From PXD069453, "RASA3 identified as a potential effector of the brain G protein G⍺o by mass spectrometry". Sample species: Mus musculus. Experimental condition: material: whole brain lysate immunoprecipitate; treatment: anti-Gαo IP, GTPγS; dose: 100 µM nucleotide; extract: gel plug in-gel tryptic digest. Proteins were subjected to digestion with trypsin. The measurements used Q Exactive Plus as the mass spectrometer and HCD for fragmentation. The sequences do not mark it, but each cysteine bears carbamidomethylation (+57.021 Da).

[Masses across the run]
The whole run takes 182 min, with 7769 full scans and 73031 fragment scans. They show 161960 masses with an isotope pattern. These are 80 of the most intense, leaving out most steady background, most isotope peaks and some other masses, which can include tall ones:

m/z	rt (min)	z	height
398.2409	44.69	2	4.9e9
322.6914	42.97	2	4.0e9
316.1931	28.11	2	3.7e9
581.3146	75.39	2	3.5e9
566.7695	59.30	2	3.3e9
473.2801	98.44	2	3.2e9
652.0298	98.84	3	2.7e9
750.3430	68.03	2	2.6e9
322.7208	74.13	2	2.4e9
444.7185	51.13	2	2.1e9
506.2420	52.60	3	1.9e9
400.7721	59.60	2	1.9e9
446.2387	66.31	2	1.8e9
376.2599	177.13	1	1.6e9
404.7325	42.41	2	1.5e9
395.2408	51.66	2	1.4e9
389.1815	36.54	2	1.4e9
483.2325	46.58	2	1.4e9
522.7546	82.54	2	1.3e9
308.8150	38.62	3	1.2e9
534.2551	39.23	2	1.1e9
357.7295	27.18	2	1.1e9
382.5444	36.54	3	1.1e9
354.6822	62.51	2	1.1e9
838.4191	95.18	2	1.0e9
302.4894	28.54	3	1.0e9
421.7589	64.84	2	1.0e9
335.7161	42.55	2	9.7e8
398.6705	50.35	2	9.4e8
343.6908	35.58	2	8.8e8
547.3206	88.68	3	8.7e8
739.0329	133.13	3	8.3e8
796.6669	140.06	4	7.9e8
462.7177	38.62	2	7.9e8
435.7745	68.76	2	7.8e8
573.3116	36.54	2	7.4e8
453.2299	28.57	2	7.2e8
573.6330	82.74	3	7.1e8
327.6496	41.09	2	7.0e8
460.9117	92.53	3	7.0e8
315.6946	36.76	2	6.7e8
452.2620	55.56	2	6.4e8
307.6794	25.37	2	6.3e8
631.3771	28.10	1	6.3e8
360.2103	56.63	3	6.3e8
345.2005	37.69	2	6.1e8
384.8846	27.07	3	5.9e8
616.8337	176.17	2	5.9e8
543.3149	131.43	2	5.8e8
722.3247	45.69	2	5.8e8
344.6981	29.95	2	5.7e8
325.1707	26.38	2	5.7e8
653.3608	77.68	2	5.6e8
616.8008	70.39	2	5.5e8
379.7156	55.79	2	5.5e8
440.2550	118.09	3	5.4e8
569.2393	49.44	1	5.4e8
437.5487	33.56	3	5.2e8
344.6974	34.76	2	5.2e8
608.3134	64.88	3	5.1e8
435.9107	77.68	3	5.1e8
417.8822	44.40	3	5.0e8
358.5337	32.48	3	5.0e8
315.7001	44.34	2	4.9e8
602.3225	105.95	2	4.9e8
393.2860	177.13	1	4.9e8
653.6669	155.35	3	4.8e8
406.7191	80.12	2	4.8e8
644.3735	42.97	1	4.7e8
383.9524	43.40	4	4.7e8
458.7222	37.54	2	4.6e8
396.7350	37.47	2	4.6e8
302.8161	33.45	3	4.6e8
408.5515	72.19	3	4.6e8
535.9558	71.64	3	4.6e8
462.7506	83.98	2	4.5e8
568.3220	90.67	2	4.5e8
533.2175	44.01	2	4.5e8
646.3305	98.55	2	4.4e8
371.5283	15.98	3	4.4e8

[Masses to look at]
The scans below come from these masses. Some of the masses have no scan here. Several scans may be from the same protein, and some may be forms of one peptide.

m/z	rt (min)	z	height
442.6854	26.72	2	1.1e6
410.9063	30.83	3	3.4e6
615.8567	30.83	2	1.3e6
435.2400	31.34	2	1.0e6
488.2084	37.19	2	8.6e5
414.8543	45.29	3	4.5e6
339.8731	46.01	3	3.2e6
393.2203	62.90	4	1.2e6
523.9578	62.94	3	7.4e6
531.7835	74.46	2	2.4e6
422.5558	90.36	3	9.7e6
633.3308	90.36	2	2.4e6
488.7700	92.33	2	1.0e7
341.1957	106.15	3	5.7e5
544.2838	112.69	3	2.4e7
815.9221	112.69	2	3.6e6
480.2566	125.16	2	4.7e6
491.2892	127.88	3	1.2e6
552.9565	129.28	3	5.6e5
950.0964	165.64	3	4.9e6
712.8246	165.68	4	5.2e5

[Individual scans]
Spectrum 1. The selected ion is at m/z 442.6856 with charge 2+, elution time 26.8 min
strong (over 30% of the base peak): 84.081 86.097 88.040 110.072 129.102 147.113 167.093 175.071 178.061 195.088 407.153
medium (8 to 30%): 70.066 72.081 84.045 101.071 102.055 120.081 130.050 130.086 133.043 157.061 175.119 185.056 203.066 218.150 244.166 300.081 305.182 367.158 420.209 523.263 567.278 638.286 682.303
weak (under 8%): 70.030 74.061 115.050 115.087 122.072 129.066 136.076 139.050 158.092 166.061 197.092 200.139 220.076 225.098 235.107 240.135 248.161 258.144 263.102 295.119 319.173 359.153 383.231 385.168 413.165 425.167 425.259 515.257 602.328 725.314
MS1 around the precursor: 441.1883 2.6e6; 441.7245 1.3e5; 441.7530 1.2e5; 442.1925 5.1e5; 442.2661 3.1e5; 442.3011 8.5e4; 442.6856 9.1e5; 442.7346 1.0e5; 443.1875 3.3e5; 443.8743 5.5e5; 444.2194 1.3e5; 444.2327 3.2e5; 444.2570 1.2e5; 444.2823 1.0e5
Suggested sequence: DSDFN[+0.9840]GTK
Estimated confidence: very high
Labelled peaks: 74.061 imm. T, 84.081 imm. K-17, 88.040 a1, 120.081 imm. F, 129.102 y1-18, 130.086 y1-17, 147.113 y1, 175.071 a2, 185.056 b2-18, 203.066 b2, 248.161 y2, 300.081 b3-18, 305.182 y3, 385.168 y7(2+), 420.209 y4, 567.278 y5, 682.303 y6

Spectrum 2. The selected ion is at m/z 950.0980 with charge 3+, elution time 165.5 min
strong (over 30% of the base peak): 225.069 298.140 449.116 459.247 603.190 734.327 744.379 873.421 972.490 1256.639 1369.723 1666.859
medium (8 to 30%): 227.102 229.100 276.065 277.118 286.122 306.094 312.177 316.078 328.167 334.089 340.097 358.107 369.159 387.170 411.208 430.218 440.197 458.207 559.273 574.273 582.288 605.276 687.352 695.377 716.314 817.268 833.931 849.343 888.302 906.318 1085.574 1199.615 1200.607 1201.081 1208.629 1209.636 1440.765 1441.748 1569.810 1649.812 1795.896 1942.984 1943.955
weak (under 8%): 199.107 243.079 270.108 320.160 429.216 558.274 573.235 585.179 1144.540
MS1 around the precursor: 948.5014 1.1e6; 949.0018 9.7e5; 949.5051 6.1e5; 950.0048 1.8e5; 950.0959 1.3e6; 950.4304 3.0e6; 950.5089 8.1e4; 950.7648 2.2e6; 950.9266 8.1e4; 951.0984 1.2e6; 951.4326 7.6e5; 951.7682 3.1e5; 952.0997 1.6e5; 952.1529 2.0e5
Suggested sequence: [+26.0157]-M[+15.9949]CDPGMTAFEPEALGNLVEGLDFHR
Estimated confidence: high
Labelled peaks: 199.107 internal EP-28, 227.102 internal EP, 270.108 internal DPG, 276.065 internal CD, 277.118 internal FE, 286.122 internal PGM, 298.140 internal PEA, 306.094 a2, 312.177 y2, 316.078 b2-18, 320.160 internal TAF, 334.089 b2, 387.170 internal PGMT, 449.116 b3, 458.207 internal PGMTA, 459.247 y3, 574.273 y4, 582.288 internal PEALGN, 585.179 b5-18, 603.190 b5, 605.276 internal PGMTAF, 687.352 y5, 744.379 y6, 817.268 b7-18, 833.931 y15(2+), 873.421 y7, 888.302 b8-18, 906.318 b8, 972.490 y8, 1085.574 y9, 1199.615 y10, 1256.639 y11, 1369.723 y12, 1440.765 y13, 1569.810 y14, 1666.859 y15, 1795.896 y16

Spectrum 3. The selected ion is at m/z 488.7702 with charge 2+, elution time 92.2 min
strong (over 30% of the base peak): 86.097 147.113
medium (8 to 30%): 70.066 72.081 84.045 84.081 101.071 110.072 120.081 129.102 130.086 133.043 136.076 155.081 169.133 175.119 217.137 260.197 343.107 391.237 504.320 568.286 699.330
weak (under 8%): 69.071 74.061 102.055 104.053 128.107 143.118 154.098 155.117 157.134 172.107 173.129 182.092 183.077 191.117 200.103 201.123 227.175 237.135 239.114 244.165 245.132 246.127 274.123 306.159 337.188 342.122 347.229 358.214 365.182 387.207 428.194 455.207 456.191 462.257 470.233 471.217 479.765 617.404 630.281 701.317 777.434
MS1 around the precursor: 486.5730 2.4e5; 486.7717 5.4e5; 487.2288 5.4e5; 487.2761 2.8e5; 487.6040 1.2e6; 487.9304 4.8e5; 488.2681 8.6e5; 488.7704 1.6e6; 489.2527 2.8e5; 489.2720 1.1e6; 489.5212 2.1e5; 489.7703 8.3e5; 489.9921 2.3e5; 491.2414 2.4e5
Suggested sequence: QACILMIK
Estimated confidence: very high
Labelled peaks: 84.045 imm. Q-17, 84.081 imm. K-17, 86.097 imm. L/I, 101.071 a1, 104.053 imm. M, 129.102 y1-18, 130.086 y1-17, 133.043 imm. C(cam), 147.113 y1, 172.107 a2, 182.092 b2-18, 183.077 b2-17, 200.103 b2, 217.137 internal LM-28, 227.175 internal IL, 245.132 internal LM, 246.127 internal CI-28, 260.197 y2, 274.123 internal CI, 342.122 b3-18, 343.107 b3-17, 358.214 internal ILM, 387.207 internal CIL, 391.237 y3, 455.207 b4-18, 456.191 b4-17, 479.765 p-18(2+), 504.320 y4, 568.286 b5-18, 617.404 y5, 699.330 b6-18, 777.434 y6

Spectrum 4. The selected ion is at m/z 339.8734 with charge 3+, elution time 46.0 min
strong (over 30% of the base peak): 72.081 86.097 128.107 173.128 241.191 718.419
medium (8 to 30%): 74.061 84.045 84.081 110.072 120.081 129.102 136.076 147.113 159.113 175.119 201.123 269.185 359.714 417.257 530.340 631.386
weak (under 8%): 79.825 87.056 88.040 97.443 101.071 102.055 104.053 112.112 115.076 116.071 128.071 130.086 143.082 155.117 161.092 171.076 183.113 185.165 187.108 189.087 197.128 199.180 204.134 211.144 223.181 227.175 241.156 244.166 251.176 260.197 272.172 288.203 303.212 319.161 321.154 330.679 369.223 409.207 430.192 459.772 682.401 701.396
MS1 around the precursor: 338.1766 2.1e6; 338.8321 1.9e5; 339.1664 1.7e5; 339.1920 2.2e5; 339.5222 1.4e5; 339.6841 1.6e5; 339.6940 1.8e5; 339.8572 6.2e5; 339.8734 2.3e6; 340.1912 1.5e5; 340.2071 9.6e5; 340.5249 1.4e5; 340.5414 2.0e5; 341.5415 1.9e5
Suggested sequence: VSISTLNKR
Estimated confidence: very high
Labelled peaks: 72.081 imm. V, 74.061 imm. T, 84.081 imm. K-17, 86.097 imm. L/I, 87.056 imm. N, 159.113 a2, 161.092 internal ST-28, 171.076 internal ST-18, 173.128 internal SI-28, 175.119 y1, 183.113 internal SI-18, 187.108 b2, 189.087 internal ST, 201.123 internal SI, 303.212 y2, 359.714 y6(2+), 417.257 y3, 459.772 y8(2+), 530.340 y4, 631.386 y5, 701.396 y6-17, 718.419 y6

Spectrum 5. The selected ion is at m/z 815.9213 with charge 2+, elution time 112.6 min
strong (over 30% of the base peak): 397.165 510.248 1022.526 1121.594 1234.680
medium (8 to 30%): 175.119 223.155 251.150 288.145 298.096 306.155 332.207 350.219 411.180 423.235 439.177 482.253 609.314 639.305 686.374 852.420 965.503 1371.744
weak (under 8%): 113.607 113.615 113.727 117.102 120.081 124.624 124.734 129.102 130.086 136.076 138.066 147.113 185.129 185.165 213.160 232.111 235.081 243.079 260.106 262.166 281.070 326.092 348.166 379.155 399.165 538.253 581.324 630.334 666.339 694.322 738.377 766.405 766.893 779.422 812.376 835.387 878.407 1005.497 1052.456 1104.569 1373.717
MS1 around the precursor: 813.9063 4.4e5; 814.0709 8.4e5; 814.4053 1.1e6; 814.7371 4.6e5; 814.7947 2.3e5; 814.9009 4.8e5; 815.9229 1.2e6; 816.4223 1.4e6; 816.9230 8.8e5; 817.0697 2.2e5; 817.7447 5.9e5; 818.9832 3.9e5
Suggested sequence: VCHLVGINVTDFTR
Estimated confidence: very high
Labelled peaks: 120.081 imm. F, 175.119 y1, 185.165 internal LV-28, 213.160 internal LV, 223.155 internal HL-28, 232.111 a2, 251.150 internal HL, 260.106 b2, 298.096 internal CH, 350.219 internal HLV, 379.155 b3-18, 397.165 b3, 411.180 internal CHL, 423.235 y3, 482.253 a4, 510.248 b4, 581.324 a5, 609.314 b5, 639.305 y5, 666.339 b6, 686.374 y12(2+), 738.377 y6, 779.422 b7, 835.387 y7-17, 852.420 y7, 965.503 y8, 1005.497 y9-17, 1022.526 y9, 1104.569 y10-17, 1121.594 y10, 1234.680 y11, 1371.744 y12

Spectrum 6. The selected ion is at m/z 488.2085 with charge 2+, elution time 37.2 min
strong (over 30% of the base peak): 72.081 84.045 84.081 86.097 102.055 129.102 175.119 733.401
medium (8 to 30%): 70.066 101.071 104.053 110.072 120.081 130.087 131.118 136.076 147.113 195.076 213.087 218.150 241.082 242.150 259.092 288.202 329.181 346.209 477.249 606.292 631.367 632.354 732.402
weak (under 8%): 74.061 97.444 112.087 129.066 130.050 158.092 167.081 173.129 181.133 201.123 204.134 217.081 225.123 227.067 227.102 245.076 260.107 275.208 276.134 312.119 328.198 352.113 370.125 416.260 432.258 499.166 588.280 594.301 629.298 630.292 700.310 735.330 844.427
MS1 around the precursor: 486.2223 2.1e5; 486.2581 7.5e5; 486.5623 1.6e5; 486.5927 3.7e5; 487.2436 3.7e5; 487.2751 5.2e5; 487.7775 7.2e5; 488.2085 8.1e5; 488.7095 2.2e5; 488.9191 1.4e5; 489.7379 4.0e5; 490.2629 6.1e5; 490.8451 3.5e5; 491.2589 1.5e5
Suggested sequence: [-17.0265]-QEEEMQAK
Estimated confidence: very high
Labelled peaks: 84.045 a1, 84.081 imm. K-17, 101.071 imm. Q, 102.055 imm. E, 104.053 imm. M, 129.102 y1-18, 130.087 y1-17, 147.113 y1, 201.123 y2-17, 213.087 a2, 218.150 y2, 241.082 b2, 328.198 y3-18, 329.181 y3-17, 346.209 y3, 352.113 b3-18, 370.125 b3, 477.249 y4, 499.166 b4, 588.280 y5-18, 606.292 y5, 735.330 y6

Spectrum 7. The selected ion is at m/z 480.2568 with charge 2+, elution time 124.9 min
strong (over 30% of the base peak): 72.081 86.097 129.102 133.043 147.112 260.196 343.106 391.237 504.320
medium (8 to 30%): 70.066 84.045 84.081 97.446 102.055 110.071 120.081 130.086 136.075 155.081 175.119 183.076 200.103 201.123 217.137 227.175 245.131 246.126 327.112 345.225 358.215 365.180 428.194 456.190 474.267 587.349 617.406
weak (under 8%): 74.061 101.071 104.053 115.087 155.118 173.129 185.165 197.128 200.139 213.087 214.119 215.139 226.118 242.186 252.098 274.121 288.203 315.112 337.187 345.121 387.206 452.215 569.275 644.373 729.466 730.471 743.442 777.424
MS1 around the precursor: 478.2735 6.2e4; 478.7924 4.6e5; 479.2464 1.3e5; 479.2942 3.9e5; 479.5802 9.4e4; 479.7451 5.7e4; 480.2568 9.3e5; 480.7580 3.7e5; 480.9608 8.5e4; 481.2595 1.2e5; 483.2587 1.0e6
Against scan 3, this peptide measures about 17.03 Da lighter. Shared peaks include that scan's y1, y2, y3, y4 and y5. Shifted by that mass: that scan's b2 to 183.076.
Suggested sequence: [-17.0265]-QACILMIK
Estimated confidence: very high
Labelled peaks: 84.045 a1, 84.081 imm. K-17, 86.097 imm. L/I, 101.071 imm. Q, 104.053 imm. M, 129.102 y1-18, 130.086 y1-17, 133.043 imm. C(cam), 147.112 y1, 155.081 a2, 183.076 b2, 217.137 internal LM-28, 227.175 internal IL, 242.186 y2-18, 245.131 internal LM, 246.126 internal CI-28, 260.196 y2, 274.121 internal CI, 315.112 a3, 343.106 b3, 358.215 internal ILM, 387.206 internal CIL, 391.237 y3, 428.194 a4, 456.190 b4, 504.320 y4, 569.275 b5, 617.406 y5

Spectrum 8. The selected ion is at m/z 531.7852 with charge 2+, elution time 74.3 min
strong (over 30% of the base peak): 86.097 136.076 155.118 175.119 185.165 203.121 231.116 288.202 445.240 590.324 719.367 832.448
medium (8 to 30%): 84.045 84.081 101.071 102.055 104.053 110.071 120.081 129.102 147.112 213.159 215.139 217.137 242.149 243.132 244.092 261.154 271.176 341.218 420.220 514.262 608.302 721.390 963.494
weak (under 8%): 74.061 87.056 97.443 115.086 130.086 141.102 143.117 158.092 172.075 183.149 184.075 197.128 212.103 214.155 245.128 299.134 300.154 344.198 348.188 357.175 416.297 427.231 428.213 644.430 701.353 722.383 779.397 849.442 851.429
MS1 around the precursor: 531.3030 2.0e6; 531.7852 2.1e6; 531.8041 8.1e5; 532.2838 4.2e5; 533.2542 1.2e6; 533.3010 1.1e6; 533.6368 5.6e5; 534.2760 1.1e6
Suggested sequence: VMLEGISASR
Estimated confidence: very high
Labelled peaks: 84.045 imm. E-18, 86.097 imm. L/I, 102.055 imm. E, 104.053 imm. M, 158.092 y1-17, 175.119 y1, 203.121 a2, 215.139 internal LE-28, 231.116 b2, 243.132 internal LE, 300.154 internal LEG, 344.198 b3, 420.220 y4, 590.324 y6, 701.353 y7-18, 719.367 y7, 832.448 y8, 963.494 y9

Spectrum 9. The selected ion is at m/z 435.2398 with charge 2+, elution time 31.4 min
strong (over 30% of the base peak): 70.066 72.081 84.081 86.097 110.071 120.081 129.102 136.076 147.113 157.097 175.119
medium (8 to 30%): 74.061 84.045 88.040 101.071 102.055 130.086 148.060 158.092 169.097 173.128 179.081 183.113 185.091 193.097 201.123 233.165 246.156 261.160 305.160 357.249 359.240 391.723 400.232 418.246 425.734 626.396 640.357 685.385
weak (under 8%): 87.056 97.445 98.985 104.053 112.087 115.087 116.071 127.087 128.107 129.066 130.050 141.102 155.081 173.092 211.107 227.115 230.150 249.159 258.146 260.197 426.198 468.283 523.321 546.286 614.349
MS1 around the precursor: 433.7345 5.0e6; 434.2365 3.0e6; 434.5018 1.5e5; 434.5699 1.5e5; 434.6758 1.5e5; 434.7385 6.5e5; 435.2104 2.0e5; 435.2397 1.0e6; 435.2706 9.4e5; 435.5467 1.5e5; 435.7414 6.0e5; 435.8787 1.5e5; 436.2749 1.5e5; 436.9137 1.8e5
Suggested sequence: SPAQEPLK
Estimated confidence: very high
Labelled peaks: 70.066 imm. P, 84.045 imm. E-18, 84.081 imm. K-17, 86.097 imm. L/I, 101.071 imm. Q, 102.055 imm. E, 129.102 y1-18, 130.086 y1-17, 147.113 y1, 157.097 a2, 185.091 b2, 260.197 y2, 357.249 y3, 391.723 y7(2+), 426.198 internal PAQE, 468.283 y4-18, 614.349 y5, 685.385 y6

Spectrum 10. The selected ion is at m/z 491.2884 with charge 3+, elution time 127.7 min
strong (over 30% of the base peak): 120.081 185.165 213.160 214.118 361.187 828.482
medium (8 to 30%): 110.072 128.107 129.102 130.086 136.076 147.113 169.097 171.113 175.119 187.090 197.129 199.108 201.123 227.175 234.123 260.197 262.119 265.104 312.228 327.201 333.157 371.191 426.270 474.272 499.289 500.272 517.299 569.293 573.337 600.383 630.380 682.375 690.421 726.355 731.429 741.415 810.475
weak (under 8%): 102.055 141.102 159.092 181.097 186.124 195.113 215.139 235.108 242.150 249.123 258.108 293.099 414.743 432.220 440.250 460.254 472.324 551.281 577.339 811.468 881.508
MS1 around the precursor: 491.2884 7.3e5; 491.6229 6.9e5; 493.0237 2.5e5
Suggested sequence: VIVNFAPTIQEIK
Estimated confidence: very high
Labelled peaks: 102.055 imm. E, 120.081 imm. F, 129.102 y1-18, 130.086 y1-17, 141.102 internal AP-28, 147.113 y1, 169.097 internal AP, 171.113 internal PT-28, 181.097 internal PT-18, 185.165 a2, 186.124 internal VN-28, 197.129 internal TI-18, 199.108 internal PT, 213.160 b2, 214.118 internal VN, 215.139 internal TI, 234.123 internal NF-28, 242.150 internal IQ, 258.108 internal QE, 260.197 y2, 262.119 internal NF, 312.228 b3, 327.201 internal IVN, 333.157 internal NFA, 361.187 internal VNF, 371.191 internal IQE, 414.743 y7(2+), 426.270 b4, 440.250 internal PTIQ, 474.272 internal IVNF, 499.289 y4-18, 500.272 y4-17, 517.299 y4, 569.293 internal PTIQE, 573.337 b5, 630.380 y5, 682.375 internal PTIQEI, 731.429 y6, 810.475 y7-18, 828.482 y7, 881.508 y8-18

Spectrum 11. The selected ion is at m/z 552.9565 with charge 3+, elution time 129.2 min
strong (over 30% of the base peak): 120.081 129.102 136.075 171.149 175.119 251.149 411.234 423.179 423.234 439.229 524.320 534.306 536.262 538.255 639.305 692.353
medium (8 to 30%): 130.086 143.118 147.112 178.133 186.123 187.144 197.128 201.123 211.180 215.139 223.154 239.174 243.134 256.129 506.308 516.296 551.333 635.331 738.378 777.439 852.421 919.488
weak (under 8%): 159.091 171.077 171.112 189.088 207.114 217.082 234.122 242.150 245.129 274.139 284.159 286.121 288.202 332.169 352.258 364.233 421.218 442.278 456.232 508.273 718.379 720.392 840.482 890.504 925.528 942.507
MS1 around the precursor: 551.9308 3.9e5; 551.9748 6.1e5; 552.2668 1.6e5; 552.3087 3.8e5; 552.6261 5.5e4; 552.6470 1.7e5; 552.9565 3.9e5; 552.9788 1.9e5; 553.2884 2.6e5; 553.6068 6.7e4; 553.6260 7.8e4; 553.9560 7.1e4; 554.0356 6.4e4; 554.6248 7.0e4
Compared with scan 5, this peptide measures about 26.02 Da heavier. The peaks in common include scan 5's y1, y3, y5, y6 and y7. Shifted by that mass: that scan's b2 to 286.121, b3 to 423.179, b4 to 536.262, b5 to 635.331, b6 to 692.353.
Suggested sequence: [+26.0157]-VCHLVGINVTDFTR
Estimated confidence: high
Labelled peaks: 120.081 imm. F, 175.119 y1, 286.121 b2, 423.179 b3, 423.234 y3, 536.262 b4, 538.255 y4, 635.331 b5, 639.305 y5, 692.353 b6, 738.378 y6, 852.421 y7, 919.488 b8

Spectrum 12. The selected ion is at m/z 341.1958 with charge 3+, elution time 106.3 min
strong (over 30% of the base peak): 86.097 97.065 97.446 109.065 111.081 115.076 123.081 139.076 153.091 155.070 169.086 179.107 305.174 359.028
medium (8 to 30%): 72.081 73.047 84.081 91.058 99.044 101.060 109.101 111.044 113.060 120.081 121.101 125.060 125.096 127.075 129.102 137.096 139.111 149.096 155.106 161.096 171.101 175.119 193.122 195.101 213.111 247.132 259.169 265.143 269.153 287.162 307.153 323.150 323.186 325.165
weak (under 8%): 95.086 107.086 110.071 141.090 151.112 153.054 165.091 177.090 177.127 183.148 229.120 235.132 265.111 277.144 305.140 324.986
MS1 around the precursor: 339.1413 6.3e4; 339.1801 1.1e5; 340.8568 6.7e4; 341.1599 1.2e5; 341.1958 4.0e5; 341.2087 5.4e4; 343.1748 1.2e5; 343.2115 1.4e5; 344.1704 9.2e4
Suggested sequence: no confident match

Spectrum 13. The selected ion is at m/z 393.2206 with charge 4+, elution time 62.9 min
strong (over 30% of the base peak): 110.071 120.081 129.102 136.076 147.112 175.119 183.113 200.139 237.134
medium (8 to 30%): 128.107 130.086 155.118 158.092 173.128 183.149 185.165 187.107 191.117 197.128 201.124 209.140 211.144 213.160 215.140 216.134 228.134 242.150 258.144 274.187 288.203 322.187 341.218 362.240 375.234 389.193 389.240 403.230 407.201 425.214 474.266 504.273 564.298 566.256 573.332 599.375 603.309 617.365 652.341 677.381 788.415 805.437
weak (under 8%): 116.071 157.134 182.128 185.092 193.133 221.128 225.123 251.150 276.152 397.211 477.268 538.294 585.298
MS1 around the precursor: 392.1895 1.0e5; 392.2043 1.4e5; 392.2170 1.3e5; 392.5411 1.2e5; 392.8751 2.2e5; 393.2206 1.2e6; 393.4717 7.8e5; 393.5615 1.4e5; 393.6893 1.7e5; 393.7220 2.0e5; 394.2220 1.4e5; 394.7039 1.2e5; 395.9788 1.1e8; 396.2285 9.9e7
Suggested sequence: HVSTLNIQLSDSKK
Estimated confidence: very high
Labelled peaks: 110.071 imm. H, 129.102 y1-18, 130.086 y1-17, 147.112 y1, 209.140 a2, 237.134 b2, 362.240 y3, 407.201 b4-18, 425.214 b4, 477.268 y4, 538.294 b5, 564.298 y5, 573.332 y10(2+), 652.341 b6, 677.381 y6, 788.415 y7-17, 805.437 y7
Likely interfering peptide: IVQMTEAEVR (3+, m/z 392.54): 175.119 y1, 213.160 b2, 274.187 y2, 341.218 b3, 403.230 y3, 474.266 y4, 603.309 y5

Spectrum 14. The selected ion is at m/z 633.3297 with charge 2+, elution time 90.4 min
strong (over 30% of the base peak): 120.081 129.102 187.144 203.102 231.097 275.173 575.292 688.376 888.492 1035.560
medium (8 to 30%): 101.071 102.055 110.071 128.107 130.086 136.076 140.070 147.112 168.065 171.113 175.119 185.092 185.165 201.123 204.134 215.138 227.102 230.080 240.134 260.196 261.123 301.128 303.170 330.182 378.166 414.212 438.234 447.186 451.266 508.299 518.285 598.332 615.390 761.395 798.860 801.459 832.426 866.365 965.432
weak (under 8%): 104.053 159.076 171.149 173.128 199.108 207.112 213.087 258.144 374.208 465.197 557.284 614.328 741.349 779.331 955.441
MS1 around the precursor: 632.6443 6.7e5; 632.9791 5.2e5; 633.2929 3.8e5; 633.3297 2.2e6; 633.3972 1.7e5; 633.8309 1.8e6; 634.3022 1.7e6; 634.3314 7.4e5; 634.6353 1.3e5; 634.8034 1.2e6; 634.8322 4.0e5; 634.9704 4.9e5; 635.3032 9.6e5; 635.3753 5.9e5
Suggested sequence: TEFSIIHYAGK
Estimated confidence: very high
Labelled peaks: 102.055 imm. E, 110.071 imm. H, 120.081 imm. F, 129.102 y1-18, 130.086 y1-17, 136.076 imm. Y, 147.112 y1, 173.128 internal SI-28, 201.123 internal SI, 203.102 a2, 204.134 y2, 213.087 b2-18, 231.097 b2, 258.144 y3-17, 275.173 y3, 301.128 internal HY, 378.166 b3, 414.212 internal IHY, 438.234 y4, 447.186 b4-18, 451.266 internal SIIH, 465.197 b4, 518.285 y9(2+), 575.292 y5, 688.376 y6, 801.459 y7, 888.492 y8, 1035.560 y9

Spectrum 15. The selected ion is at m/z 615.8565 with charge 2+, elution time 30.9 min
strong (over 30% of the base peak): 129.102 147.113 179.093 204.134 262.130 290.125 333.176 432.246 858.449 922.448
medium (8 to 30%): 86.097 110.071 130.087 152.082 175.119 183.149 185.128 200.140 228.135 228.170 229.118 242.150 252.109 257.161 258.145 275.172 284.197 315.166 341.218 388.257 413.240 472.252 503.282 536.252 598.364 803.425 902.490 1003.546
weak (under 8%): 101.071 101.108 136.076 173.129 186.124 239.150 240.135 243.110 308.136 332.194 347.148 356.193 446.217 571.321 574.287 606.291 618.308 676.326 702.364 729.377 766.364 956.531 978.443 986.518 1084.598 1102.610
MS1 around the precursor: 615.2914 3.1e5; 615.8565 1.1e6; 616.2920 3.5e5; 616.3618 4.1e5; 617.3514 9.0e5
Suggested sequence: KVTVGKDDIQK
Estimated confidence: very high
Labelled peaks: 86.097 imm. L/I, 101.071 imm. Q, 101.108 a1, 129.102 y1-18, 130.087 y1-17, 147.113 y1, 228.170 b2, 257.161 y2-18, 258.145 y2-17, 275.172 y2, 388.257 y3, 503.282 y4, 618.308 y5, 729.377 y6-17, 803.425 y7, 902.490 y8, 986.518 y9-17, 1003.546 y9, 1084.598 b10, 1102.610 y10

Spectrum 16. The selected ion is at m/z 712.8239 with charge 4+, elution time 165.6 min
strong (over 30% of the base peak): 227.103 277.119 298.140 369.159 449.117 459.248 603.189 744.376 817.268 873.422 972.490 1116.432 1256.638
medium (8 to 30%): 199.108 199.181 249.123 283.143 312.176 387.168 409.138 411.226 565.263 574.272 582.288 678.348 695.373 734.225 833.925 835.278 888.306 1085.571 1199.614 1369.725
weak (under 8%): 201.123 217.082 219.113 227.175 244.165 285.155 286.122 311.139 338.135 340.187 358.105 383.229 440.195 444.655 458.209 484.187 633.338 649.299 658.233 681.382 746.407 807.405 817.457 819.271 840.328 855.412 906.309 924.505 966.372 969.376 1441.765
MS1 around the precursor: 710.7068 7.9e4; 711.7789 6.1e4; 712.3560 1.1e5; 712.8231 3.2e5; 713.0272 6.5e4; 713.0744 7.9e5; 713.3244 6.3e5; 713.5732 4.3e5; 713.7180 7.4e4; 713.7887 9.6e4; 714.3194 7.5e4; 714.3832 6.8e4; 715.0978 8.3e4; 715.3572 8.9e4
The same neutral mass as scan 2, in a different charge state and at about the same time. A modification may sit on another residue here, which would move the fragments between the two sites. Shared peaks include scan 2's y6, y7, y8, y9, y10, y11, y12 and y15(2+).
Suggested sequence: [+42.0106]-MCDPGMTAFEPEALGNLVEGLDFHR
Estimated confidence: high
Labelled peaks: 199.108 internal EP-28, 219.113 internal AF, 227.103 internal EP, 249.123 internal FE-28, 277.119 internal FE, 285.155 internal LGN, 286.122 internal PGM, 298.140 internal PEA, 312.176 y2, 387.168 internal PGMT, 411.226 internal PEAL, 449.117 b3, 458.209 internal PGMTA, 459.248 y3, 574.272 y4, 582.288 internal PEALGN, 603.189 b5, 734.225 b6, 744.376 y6, 817.268 b7-18, 833.925 y15(2+), 835.278 b7, 855.412 y7-18, 873.422 y7, 888.306 b8-18, 906.309 b8, 972.490 y8, 1085.571 y9, 1199.614 y10, 1256.638 y11, 1369.725 y12

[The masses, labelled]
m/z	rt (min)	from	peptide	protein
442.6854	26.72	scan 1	DSDFN[+0.9840]GTK	Myh11
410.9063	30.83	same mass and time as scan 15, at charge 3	KVTVGKDDIQK	Myh11
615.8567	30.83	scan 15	KVTVGKDDIQK	Myh11
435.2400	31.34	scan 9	SPAQEPLK	Mapk8ip2
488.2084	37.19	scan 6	[-17.0265]-QEEEMQAK	Myh11
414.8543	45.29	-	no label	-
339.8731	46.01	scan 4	VSISTLNKR	Negr1
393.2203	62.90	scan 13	HVSTLNIQLSDSKK	Myh11
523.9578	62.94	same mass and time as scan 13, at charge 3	HVSTLNIQLSDSKK	Myh11
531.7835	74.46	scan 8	VMLEGISASR	Cyp46a1
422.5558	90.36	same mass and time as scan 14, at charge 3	TEFSIIHYAGK	Myh11
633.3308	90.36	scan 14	TEFSIIHYAGK	Myh11
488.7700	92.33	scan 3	QACILMIK	Myh11
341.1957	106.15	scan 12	no label	-
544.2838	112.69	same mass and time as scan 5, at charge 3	VCHLVGINVTDFTR	Myh11
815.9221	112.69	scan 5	VCHLVGINVTDFTR	Myh11
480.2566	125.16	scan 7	[-17.0265]-QACILMIK	Myh11
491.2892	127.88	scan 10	VIVNFAPTIQEIK	Negr1
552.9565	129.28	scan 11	[+26.0157]-VCHLVGINVTDFTR	Myh11
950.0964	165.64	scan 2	[+26.0157]-M[+15.9949]CDPGMTAFEPEALGNLVEGLDFHR	Camk2a
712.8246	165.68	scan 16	[+42.0106]-MCDPGMTAFEPEALGNLVEGLDFHR	Camk2a

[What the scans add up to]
- Scans 1, 3, 5, 6, 7, 11, 13, 14 and 15: 7 peptides of Myosin-11 (Myh11, O08638). These scans cover residues 68-78, 381-394, 573-583, 745-752, 850-857, 1365-1378 and 1962-1969 of its 1972 residues.
- Scans 4 and 10: 2 peptides of Neuronal growth regulator 1 (Negr1, Q80Z24). These scans cover residues 85-93 and 213-225 of its 348 residues.